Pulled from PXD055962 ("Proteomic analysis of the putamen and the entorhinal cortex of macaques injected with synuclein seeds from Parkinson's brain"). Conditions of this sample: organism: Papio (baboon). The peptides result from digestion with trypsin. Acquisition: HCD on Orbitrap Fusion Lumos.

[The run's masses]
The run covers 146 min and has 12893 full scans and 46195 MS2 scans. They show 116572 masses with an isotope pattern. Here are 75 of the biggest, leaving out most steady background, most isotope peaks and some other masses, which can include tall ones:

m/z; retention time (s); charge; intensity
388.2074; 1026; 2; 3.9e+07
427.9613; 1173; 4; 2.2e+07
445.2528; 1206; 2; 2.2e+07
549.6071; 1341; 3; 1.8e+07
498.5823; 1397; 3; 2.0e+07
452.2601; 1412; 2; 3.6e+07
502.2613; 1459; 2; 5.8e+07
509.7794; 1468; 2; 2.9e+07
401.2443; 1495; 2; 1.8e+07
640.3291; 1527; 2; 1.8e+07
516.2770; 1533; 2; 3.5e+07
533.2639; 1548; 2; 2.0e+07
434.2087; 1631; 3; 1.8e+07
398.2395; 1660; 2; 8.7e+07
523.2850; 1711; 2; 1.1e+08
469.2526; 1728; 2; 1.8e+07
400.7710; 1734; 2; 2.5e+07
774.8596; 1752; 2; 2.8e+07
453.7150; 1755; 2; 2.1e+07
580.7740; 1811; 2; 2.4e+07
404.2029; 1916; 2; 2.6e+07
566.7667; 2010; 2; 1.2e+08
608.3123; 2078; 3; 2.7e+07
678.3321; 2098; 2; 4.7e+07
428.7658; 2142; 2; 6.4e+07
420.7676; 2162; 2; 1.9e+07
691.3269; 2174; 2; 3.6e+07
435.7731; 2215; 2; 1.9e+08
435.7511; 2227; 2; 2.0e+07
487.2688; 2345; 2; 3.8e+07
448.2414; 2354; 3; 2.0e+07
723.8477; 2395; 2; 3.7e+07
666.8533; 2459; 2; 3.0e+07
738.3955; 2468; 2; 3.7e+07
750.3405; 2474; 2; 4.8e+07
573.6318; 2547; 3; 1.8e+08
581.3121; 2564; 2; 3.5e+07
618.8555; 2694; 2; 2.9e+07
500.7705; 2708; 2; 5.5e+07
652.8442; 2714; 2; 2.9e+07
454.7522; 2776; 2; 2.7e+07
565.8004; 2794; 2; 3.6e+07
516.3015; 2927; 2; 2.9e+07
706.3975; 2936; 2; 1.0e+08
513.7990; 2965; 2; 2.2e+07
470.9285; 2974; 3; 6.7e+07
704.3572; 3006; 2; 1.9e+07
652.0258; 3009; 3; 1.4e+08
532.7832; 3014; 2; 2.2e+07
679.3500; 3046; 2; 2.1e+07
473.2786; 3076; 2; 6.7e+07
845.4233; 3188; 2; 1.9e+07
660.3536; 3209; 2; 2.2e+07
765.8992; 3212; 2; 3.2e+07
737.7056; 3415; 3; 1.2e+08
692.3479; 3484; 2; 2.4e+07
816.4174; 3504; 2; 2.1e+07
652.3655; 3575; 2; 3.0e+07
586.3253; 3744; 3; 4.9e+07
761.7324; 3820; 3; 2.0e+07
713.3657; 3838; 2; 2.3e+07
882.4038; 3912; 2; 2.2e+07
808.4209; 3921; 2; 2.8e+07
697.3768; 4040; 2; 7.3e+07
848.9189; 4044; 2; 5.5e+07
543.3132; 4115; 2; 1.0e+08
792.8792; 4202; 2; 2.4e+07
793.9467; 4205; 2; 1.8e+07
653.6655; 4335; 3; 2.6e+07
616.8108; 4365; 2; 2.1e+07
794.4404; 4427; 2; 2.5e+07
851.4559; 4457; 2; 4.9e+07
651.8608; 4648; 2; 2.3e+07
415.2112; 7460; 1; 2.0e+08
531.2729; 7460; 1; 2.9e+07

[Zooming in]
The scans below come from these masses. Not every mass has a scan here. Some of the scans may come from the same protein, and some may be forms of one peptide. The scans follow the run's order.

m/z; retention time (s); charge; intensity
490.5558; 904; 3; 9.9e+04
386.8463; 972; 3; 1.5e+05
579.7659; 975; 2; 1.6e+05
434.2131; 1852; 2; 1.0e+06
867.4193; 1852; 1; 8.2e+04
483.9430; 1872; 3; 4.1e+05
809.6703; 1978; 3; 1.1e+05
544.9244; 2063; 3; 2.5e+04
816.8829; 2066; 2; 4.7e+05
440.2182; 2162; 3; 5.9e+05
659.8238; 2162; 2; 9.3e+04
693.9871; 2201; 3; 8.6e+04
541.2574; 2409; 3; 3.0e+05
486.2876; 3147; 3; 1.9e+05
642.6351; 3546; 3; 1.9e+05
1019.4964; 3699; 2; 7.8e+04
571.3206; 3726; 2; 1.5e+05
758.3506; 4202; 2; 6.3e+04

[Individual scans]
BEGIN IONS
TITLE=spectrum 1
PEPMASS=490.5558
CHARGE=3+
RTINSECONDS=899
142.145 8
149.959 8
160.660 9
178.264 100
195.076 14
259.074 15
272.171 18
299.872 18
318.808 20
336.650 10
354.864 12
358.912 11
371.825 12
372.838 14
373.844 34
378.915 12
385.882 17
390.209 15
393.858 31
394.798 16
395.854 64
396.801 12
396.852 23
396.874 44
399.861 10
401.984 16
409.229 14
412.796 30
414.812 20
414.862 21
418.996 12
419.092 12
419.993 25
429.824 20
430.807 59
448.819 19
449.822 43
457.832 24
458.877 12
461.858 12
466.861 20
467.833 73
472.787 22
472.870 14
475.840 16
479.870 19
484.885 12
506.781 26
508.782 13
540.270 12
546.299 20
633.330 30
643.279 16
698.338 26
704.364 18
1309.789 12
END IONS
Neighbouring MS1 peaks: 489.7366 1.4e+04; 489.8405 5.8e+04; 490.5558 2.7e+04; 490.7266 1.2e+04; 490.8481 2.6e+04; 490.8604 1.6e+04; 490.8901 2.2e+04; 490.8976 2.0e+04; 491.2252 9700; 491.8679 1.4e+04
Assignments:
- 272.171: y2
- 409.229: y3
- 484.885: precursor-NH3^3
- 540.270: y4
- 643.279: b5
- 698.338: y6
What it could be:
1) NRDEQESAMHPR - strong, 90%
Probably co-isolated: EM(ox)ASGVNTR/2 at m/z 490.73, with y3 390.209, y5 546.299, y6 633.330, y7 704.364

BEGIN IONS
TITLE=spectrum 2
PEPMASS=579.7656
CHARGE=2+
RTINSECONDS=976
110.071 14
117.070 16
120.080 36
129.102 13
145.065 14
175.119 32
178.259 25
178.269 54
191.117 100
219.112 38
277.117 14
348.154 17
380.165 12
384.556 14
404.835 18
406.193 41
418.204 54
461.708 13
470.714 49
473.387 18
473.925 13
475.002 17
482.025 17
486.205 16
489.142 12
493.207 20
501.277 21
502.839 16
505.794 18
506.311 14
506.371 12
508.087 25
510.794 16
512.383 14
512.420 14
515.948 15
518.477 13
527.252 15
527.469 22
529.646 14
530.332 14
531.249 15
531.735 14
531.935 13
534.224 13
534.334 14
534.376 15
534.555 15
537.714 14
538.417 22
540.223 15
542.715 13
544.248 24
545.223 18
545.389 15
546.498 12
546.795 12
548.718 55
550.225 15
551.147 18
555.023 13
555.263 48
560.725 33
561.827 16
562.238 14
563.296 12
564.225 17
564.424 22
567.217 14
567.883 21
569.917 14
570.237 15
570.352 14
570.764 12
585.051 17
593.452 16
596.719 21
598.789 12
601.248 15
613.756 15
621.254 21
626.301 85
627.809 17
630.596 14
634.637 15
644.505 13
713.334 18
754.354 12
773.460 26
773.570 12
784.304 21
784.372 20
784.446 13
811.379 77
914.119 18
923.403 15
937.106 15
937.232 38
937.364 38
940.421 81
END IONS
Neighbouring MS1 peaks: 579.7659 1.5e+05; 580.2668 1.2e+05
Assignments:
- 110.071: imm. H
- 120.080: imm. F
- 175.119: y1
- 191.117: a2
- 219.112: b2
- 348.154: b3
- 406.193: y8^2
- 418.204: y4
- 461.708: y9-H2O^2
- 470.714: y9^2
- 544.248: y10^2
- 555.263: y5
- 570.764: precursor-H2O^2
- 626.301: y6
- 754.354: y7
- 811.379: y8
- 923.403: y9-NH3
- 940.421: y9
What it could be:
1) AFEGQAHGADR - very strong, 99%

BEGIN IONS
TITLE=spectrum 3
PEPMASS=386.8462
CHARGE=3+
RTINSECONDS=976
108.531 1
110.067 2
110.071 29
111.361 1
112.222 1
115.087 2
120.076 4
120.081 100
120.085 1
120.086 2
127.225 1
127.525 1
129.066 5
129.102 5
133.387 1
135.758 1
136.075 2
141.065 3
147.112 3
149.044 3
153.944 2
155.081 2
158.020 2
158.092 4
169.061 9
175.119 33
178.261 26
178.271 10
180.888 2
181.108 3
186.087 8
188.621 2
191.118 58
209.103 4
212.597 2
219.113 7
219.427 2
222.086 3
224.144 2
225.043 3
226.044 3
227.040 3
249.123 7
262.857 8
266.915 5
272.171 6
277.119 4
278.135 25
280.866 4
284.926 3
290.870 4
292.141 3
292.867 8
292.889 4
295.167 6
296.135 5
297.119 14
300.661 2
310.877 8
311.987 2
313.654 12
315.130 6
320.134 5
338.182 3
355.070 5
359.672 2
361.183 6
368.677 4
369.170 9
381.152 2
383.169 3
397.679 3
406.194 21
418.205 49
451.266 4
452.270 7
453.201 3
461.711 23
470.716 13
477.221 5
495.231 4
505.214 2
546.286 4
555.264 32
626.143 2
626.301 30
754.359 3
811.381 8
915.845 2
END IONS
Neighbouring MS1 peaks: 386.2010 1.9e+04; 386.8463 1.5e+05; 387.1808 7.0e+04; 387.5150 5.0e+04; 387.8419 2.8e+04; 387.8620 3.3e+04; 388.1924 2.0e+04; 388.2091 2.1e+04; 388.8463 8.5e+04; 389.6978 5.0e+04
The same neutral mass as scan 2, at another charge and at about the same time. Recurring here: scan 2's y1, y4, y5, y6, y7, y8, y8^2 and y9^2.
Assignments:
- 110.071: imm. H
- 120.081: imm. F
- 129.066: internal GA
- 158.092: y1-NH3
- 175.119: y1
- 181.108: internal AH-CO
- 186.087: internal GQ
- 191.118: a2
- 209.103: internal AH
- 219.113: b2
- 249.123: internal FE-CO
- 277.119: internal FE
- 278.135: y5^2
- 297.119: internal EGQ-H2O
- 313.654: y6^2
- 315.130: internal EGQ
- 361.183: y3
- 368.677: y7-H2O^2
- 369.170: y7-NH3^2
- 381.152: internal HGAD
- 397.679: y8-NH3^2
- 406.194: y8^2
- 418.205: y4
- 461.711: y9-H2O^2
- 470.716: y9^2
- 555.264: y5
- 626.301: y6
- 754.359: y7
- 811.381: y8
What it could be:
1) AFEGQAHGADR - very strong, 99%

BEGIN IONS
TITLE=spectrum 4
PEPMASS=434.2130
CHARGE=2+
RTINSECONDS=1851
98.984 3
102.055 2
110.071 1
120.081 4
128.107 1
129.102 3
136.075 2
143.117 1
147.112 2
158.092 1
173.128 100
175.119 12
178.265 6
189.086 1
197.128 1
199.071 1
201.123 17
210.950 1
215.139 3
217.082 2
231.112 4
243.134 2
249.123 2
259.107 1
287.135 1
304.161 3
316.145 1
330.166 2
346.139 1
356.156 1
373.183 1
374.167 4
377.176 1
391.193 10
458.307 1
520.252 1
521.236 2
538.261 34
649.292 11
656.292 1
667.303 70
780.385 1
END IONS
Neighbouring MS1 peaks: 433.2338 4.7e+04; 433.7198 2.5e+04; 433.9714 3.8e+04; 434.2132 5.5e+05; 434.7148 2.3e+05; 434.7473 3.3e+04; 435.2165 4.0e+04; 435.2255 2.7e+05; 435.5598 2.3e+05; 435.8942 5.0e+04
Assignments:
- 102.055: imm. E
- 120.081: imm. F
- 158.092: y1-NH3
- 173.128: a2
- 175.119: y1
- 189.086: internal SE-CO
- 199.071: internal SE-H2O
- 201.123: b2
- 215.139: internal LE-CO
- 217.082: internal SE
- 243.134: internal LE
- 287.135: y2-NH3
- 304.161: y2
- 330.166: b3
- 373.183: y3-H2O
- 374.167: y3-NH3
- 391.193: y3
- 520.252: y4-H2O
- 521.236: y4-NH3
- 538.261: y4
- 649.292: y5-H2O
- 667.303: y5
- 780.385: y6
What it could be:
1) SLEFSER - very strong, 99%

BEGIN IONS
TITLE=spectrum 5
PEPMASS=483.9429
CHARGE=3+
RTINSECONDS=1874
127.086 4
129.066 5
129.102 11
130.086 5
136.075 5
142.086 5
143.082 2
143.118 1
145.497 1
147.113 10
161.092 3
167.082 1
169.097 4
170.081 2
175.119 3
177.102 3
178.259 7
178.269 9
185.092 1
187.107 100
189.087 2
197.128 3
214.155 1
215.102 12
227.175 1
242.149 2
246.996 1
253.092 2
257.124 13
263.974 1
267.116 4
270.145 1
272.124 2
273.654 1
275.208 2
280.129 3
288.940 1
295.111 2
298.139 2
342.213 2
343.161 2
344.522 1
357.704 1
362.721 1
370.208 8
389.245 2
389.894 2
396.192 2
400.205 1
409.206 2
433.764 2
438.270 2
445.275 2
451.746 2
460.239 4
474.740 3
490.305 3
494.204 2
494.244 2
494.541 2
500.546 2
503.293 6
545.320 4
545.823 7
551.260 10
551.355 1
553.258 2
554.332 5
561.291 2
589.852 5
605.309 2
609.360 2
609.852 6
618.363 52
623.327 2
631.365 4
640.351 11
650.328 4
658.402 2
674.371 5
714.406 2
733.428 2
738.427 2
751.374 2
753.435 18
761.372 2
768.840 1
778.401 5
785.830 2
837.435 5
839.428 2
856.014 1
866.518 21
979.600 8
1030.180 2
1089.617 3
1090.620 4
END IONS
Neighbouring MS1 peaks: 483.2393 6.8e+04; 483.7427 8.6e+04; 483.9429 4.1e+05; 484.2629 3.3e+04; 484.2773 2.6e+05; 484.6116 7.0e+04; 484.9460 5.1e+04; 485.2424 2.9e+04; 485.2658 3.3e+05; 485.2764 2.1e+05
Assignments:
- 129.066: internal GA
- 129.102: y1-H2O
- 130.086: y1-NH3
- 147.113: y1
- 187.107: a2
- 214.155: internal QI-CO
- 215.102: b2
- 227.175: internal IL
- 242.149: internal QI
- 257.124: internal GAQ
- 272.124: b3
- 275.208: y2
- 343.161: b4
- 370.208: internal GAQI
- 433.764: y7^2
- 490.305: y8^2
- 494.244: internal HNNK
- 503.293: y4
- 545.823: y9-NH3^2
- 554.332: y9^2
- 589.852: y10^2
- 609.852: y11-NH3^2
- 618.363: y11^2
- 623.327: y5-NH3
- 640.351: y5
- 753.435: y6
- 866.518: y7
- 979.600: y8
What it could be:
1) DVGAQILLHNNKK - very strong, 99%

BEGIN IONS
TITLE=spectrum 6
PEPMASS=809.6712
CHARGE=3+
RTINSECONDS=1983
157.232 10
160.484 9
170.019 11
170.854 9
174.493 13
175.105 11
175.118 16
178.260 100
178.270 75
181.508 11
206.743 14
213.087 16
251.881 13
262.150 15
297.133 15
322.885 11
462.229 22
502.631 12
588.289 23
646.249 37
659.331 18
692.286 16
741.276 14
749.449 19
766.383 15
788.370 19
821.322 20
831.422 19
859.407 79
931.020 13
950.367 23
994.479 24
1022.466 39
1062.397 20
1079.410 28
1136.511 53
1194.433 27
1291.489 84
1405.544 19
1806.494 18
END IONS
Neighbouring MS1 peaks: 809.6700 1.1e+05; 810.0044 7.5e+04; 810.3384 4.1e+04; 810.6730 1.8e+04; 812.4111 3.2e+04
Assignments:
- 175.118: y1
- 213.087: internal PD
- 262.150: y2
- 462.229: y4
- 588.289: b5
- 646.249: y11^2
- 659.331: b6
- 692.286: y6
- 788.370: b7
- 821.322: y7
- 859.407: b8
- 950.367: y8
- 994.479: a9
- 1022.466: b9
- 1079.410: y9
- 1136.511: b10
- 1194.433: y10
- 1291.489: y11
What it could be:
1) R(me)ASVC(cam)AEAYNPDEEEDDAESR - strong, 85%
2) another sequence or form - very weak, 15%

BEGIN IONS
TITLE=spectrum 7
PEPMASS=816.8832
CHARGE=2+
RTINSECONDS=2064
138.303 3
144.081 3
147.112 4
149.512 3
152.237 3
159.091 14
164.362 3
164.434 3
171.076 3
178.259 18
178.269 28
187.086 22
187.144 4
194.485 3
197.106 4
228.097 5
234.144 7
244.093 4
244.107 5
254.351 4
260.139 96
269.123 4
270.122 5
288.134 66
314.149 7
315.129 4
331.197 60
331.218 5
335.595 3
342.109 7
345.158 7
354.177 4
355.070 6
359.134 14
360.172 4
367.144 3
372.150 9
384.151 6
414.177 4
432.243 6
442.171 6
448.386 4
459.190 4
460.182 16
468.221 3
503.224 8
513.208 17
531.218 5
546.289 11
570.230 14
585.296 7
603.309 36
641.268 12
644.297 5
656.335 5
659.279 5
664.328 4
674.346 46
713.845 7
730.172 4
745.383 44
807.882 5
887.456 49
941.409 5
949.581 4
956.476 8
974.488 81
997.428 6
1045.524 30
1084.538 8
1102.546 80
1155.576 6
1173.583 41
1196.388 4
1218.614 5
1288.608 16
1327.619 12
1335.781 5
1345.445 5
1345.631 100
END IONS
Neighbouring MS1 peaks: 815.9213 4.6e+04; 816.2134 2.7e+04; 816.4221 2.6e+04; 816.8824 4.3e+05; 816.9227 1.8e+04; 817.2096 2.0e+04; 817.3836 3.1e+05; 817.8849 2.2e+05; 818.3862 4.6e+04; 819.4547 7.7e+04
Assignments:
- 147.112: y1
- 159.091: imm. W
- 234.144: y2
- 244.093: internal GDA
- 244.107: internal WG
- 260.139: a2
- 270.122: b2-H2O
- 288.134: b2
- 315.129: internal DAGA
- 331.197: y3
- 345.158: b3
- 359.134: internal WGD
- 432.243: y4
- 442.171: b4-H2O
- 460.182: b4
- 503.224: a5
- 513.208: b5-H2O
- 531.218: b5
- 546.289: y6
- 570.230: b6-H2O
- 585.296: y7-H2O
- 603.309: y7
- 641.268: b7-H2O
- 656.335: y8-H2O
- 659.279: b7
- 674.346: y8
- 745.383: y9
- 807.882: precursor-H2O^2
- 887.456: y11
- 941.409: b11-H2O
- 956.476: y12-H2O
- 974.488: y12
- 1045.524: y13
- 1084.538: y14-H2O
- 1102.546: y14
- 1155.576: y15-H2O
- 1173.583: y15
- 1288.608: y16
- 1327.619: y17-H2O
- 1345.631: y17
What it could be:
1) TWGDAGASAAAAGGGTPSK - very strong, 99%

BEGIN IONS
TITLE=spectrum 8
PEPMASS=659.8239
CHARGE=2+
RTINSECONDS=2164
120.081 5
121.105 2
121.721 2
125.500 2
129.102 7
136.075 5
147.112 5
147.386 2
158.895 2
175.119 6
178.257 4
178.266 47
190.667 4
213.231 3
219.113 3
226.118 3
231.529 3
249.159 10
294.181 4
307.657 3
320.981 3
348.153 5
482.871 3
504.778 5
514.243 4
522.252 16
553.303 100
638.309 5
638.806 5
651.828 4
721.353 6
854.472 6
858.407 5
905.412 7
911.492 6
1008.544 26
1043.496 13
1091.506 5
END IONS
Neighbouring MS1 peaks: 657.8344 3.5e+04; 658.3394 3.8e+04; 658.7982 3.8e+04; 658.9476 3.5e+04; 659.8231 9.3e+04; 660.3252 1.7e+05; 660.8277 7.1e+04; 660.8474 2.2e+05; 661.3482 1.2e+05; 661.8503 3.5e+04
Assignments:
- 120.081: imm. F
- 129.102: y1-H2O
- 147.112: y1
- 219.113: b2
- 294.181: y2
- 348.153: b3
- 721.353: y6
- 858.407: y7
What it could be:
1) FAELHSPNEFK - strong, 90%

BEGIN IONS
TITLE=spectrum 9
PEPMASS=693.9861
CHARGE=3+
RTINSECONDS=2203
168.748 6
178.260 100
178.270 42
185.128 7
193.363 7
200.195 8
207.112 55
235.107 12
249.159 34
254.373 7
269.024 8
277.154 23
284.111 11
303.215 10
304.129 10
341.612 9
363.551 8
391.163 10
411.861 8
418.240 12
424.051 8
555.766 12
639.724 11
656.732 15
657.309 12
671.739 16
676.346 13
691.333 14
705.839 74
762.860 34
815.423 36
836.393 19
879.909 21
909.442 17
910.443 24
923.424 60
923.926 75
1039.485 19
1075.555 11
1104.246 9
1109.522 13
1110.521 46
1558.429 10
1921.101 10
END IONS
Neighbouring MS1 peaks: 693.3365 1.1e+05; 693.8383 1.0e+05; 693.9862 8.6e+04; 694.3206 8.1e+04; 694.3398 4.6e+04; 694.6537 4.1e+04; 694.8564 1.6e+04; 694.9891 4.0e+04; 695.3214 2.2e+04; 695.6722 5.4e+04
Assignments:
- 207.112: a2
- 235.107: b2
- 304.129: b3-H2O
- 391.163: b4-H2O
- 657.309: y11^2
- 705.839: y12^2
- 762.860: y13^2
- 836.393: y14^2
- 879.909: y15^2
- 923.424: y16^2
- 923.926: y16^2 M+1
What it could be:
1) AYSSFNPAMSNPNR(me)PPC(cam)R - very weak, 30%
2) another sequence or form - moderate, 70%

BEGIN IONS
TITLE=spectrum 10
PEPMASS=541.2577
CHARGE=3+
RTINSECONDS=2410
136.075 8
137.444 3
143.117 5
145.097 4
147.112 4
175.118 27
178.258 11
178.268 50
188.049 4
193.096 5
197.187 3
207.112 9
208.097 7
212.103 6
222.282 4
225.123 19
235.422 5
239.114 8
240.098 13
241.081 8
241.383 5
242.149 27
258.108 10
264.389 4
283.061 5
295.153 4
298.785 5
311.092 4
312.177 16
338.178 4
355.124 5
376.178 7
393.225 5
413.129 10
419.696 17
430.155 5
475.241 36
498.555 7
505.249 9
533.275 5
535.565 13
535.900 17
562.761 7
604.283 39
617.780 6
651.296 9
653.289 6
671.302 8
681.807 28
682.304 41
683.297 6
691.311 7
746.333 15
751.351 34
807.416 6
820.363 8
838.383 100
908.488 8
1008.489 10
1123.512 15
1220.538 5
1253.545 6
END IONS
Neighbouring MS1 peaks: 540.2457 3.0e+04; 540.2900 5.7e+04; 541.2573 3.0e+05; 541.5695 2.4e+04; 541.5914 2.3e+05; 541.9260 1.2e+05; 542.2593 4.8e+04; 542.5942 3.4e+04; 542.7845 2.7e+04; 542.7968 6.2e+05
Assignments:
- 136.075: imm. Y
- 175.118: y1
- 225.123: b2-NH3
- 240.098: internal QE-H2O
- 242.149: b2
- 258.108: internal QE
- 295.153: y2-NH3
- 312.177: y2
- 376.178: y5^2
- 419.696: y6^2
- 430.155: internal QEDG
- 475.241: y3
- 604.283: y4
- 617.780: y10-H2O^2
- 653.289: b6-H2O
- 671.302: b6
- 681.807: y11-H2O^2
- 682.304: y11-NH3^2
- 746.333: y12-NH3^2
- 751.351: y5
- 838.383: y6
- 1008.489: y8
- 1123.512: y9
What it could be:
1) LQQEDGISFEYHR - very strong, 99%

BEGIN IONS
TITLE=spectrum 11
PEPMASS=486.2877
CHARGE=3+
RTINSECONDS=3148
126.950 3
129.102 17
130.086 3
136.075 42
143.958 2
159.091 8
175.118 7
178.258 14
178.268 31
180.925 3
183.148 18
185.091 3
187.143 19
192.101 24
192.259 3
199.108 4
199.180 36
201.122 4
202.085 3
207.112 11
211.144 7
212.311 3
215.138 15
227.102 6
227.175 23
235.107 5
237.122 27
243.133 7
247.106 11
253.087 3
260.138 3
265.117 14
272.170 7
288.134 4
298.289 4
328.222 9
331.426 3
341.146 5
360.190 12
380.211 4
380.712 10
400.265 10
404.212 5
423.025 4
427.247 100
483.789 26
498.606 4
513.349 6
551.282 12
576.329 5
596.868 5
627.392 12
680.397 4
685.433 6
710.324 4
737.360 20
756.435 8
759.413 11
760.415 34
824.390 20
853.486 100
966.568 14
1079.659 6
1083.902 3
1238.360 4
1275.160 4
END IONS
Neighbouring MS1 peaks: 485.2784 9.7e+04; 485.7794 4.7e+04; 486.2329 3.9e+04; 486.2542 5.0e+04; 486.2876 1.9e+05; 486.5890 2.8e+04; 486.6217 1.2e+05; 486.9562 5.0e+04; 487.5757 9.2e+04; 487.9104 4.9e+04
Assignments:
- 136.075: imm. Y
- 175.118: y1
- 183.148: internal IP-CO
- 187.143: internal TI-CO
- 199.108: internal PE-CO
- 199.180: internal II-CO
- 211.144: internal IP
- 215.138: internal TI
- 227.102: internal PE
- 227.175: internal II
- 237.122: a2
- 247.106: b2-H2O
- 265.117: b2
- 272.170: y2
- 328.222: internal TII
- 341.146: internal PEN
- 360.190: b3-H2O
- 400.265: y3
- 427.247: y7^2
- 483.789: y8^2
- 513.349: y4
- 596.868: y10^2
- 627.392: y5
- 756.435: y6
- 853.486: y7
- 966.568: y8
- 1079.659: y9
What it could be:
1) YTIIIPENLKPR - very strong, 99%
Probably co-isolated: FSWFAGEK/2 at m/z 486.23, with b2 235.107, y4 404.212, y5 551.282, y6 737.360, y7 824.390

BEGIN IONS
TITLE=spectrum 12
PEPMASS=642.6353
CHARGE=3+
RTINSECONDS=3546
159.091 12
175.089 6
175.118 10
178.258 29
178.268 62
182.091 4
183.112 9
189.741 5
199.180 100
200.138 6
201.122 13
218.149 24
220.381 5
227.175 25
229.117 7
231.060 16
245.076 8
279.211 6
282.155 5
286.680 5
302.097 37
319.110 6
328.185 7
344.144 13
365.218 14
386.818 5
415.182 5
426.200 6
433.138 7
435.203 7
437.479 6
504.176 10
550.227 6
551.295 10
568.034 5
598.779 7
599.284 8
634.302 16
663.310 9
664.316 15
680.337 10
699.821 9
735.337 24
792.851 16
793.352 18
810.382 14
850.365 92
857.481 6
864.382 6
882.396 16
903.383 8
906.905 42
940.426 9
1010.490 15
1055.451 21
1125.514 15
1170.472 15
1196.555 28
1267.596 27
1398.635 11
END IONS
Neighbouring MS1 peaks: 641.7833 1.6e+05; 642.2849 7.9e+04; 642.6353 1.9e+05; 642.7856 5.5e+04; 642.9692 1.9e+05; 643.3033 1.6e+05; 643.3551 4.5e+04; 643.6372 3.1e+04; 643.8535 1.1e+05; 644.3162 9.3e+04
Assignments:
- 159.091: imm. W
- 183.112: y3^2
- 199.180: a2
- 200.138: y2-H2O
- 201.122: y2-NH3
- 218.149: y2
- 227.175: b2
- 231.060: internal DD
- 245.076: internal DE
- 302.097: internal DDA
- 365.218: y3
- 415.182: internal LDDA
- 433.138: internal DDAM
- 551.295: y4
- 598.779: y10^2
- 599.284: y10^2 M+1
- 634.302: y11^2
- 663.310: y5-NH3
- 680.337: y5
- 699.821: y12^2
- 735.337: y13^2
- 792.851: y14^2
- 793.352: y14^2 M+1
- 850.365: y15^2
- 864.382: y7-H2O
- 882.396: y7
- 906.905: y16^2
- 1010.490: y8
- 1125.514: y9
- 1196.555: y10
- 1267.596: y11
- 1398.635: y12
What it could be:
1) LLDDAMAADKSDEWFAK - very strong, 99%
Probably co-isolated: LDDEFLDMER/2 at m/z 641.78, with y1 175.118, b2 229.117, b3 344.144, y3 435.203, y4 550.227, y6 810.382

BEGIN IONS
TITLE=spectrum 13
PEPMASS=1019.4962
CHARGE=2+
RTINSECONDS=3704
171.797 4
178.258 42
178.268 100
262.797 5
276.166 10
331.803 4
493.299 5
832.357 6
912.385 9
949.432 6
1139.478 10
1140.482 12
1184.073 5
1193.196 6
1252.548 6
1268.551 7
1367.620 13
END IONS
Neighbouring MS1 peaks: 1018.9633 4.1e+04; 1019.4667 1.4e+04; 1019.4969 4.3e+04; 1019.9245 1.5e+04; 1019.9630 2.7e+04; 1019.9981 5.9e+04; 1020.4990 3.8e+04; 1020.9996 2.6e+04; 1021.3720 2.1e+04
Assignments: -
What it could be: unassigned

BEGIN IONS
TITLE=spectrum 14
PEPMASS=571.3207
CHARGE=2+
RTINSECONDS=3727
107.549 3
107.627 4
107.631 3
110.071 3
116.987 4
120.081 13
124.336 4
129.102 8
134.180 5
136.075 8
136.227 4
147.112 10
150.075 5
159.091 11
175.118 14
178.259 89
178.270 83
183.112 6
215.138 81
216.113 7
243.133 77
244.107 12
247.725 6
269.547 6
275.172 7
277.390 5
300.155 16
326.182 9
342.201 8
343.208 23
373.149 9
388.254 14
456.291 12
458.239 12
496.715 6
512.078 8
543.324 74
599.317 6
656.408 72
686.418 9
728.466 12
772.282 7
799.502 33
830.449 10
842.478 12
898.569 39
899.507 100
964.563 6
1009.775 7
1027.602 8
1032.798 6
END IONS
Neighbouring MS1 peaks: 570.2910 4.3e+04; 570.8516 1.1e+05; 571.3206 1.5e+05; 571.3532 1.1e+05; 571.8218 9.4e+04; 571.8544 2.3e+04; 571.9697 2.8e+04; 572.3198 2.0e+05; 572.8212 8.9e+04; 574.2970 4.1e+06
Assignments:
- 159.091: imm. W
- 175.118: y1
- 215.138: a2
- 216.113: internal GW-CO
- 243.133: b2
- 244.107: internal GW
- 300.155: b3
- 326.182: y3-NH3
- 343.208: y3
- 373.149: internal EGW
- 456.291: y4
- 543.324: y5
- 599.317: b5
- 656.408: y6
- 842.478: y7
- 899.507: y8
What it could be:
1) LEGWLSLPAR - very strong, 99%

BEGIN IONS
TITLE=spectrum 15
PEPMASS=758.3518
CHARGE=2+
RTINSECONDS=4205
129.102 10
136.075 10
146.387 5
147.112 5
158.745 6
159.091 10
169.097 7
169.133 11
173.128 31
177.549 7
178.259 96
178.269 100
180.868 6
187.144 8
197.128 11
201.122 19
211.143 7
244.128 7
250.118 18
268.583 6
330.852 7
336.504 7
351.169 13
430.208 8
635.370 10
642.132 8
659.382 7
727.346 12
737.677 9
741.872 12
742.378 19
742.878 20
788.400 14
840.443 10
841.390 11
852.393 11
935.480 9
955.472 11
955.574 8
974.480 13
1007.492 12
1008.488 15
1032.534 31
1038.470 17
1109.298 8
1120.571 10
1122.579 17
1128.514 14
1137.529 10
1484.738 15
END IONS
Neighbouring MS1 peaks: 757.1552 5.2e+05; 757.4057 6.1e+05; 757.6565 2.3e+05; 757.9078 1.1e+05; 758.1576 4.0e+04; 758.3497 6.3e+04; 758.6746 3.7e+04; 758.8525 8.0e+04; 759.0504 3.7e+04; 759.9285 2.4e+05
Assignments:
- 129.102: y1-H2O
- 136.075: imm. Y
- 147.112: y1
- 159.091: imm. W
- 173.128: a2
- 201.122: b2
- 351.169: y3
- 788.400: y7-CH4SO
- 852.393: y7
- 974.480: y8-CH4SO
- 1038.470: y8
- 1137.529: y9-CH4SO
What it could be:
1) SLNYWC(cam)DLLGM(ox)K - strong, 90%

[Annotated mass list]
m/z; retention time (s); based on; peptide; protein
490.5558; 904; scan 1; NRDEQESAMHPR; DBNL
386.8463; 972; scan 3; AFEGQAHGADR; Solute carrier family 2, facilitated glucose transporter member 3 (A0A096NWG4)
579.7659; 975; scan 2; AFEGQAHGADR; Solute carrier family 2, facilitated glucose transporter member 3 (A0A096NWG4)
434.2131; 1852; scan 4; SLEFSER; PRKAR2B
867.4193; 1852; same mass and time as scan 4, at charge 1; SLEFSER; PRKAR2B
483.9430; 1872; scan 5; DVGAQILLHNNKK; CNDP1
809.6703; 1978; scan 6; R(me)ASVC(cam)AEAYNPDEEEDDAESR; PRKAR2B
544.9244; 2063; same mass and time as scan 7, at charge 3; TWGDAGASAAAAGGGTPSK; PRKAR2B
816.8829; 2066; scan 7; TWGDAGASAAAAGGGTPSK; PRKAR2B
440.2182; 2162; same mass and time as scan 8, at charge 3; FAELHSPNEFK; CNDP1
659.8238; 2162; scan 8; FAELHSPNEFK; CNDP1
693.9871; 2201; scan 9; AYSSFNPAMSNPNR(me)PPC(cam)R (only a guess); CPE, if the peptide is right
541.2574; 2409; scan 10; LQQEDGISFEYHR; CPE
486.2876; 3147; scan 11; YTIIIPENLKPR; ACO1
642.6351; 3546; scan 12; LLDDAMAADKSDEWFAK; GLOD4
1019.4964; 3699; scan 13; unassigned; -
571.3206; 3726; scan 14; LEGWLSLPAR; ROCK2
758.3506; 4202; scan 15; SLNYWC(cam)DLLGM(ox)K; GLOD4

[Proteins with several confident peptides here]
- Scans 4, 6 and 7: 3 peptides of Protein kinase cAMP-dependent type II regulatory subunit beta (PRKAR2B, A0A096NGU8, Papio anubis). These scans cover residues 57-75, 115-135 and 282-288 of its 421 residues.
- Scans 5 and 8: 2 peptides of Cytosolic non-specific dipeptidase (CNDP1, A0A8J8XMP2, Papio anubis). These scans cover residues 290-302 and 365-375 of its 475 residues.
- Scans 12 and 15: 2 peptides of Glyoxalase domain-containing protein 4 (GLOD4, A0A2I3MNV4, Papio anubis). These scans cover residues 151-162 and 274-290 of its 298 residues.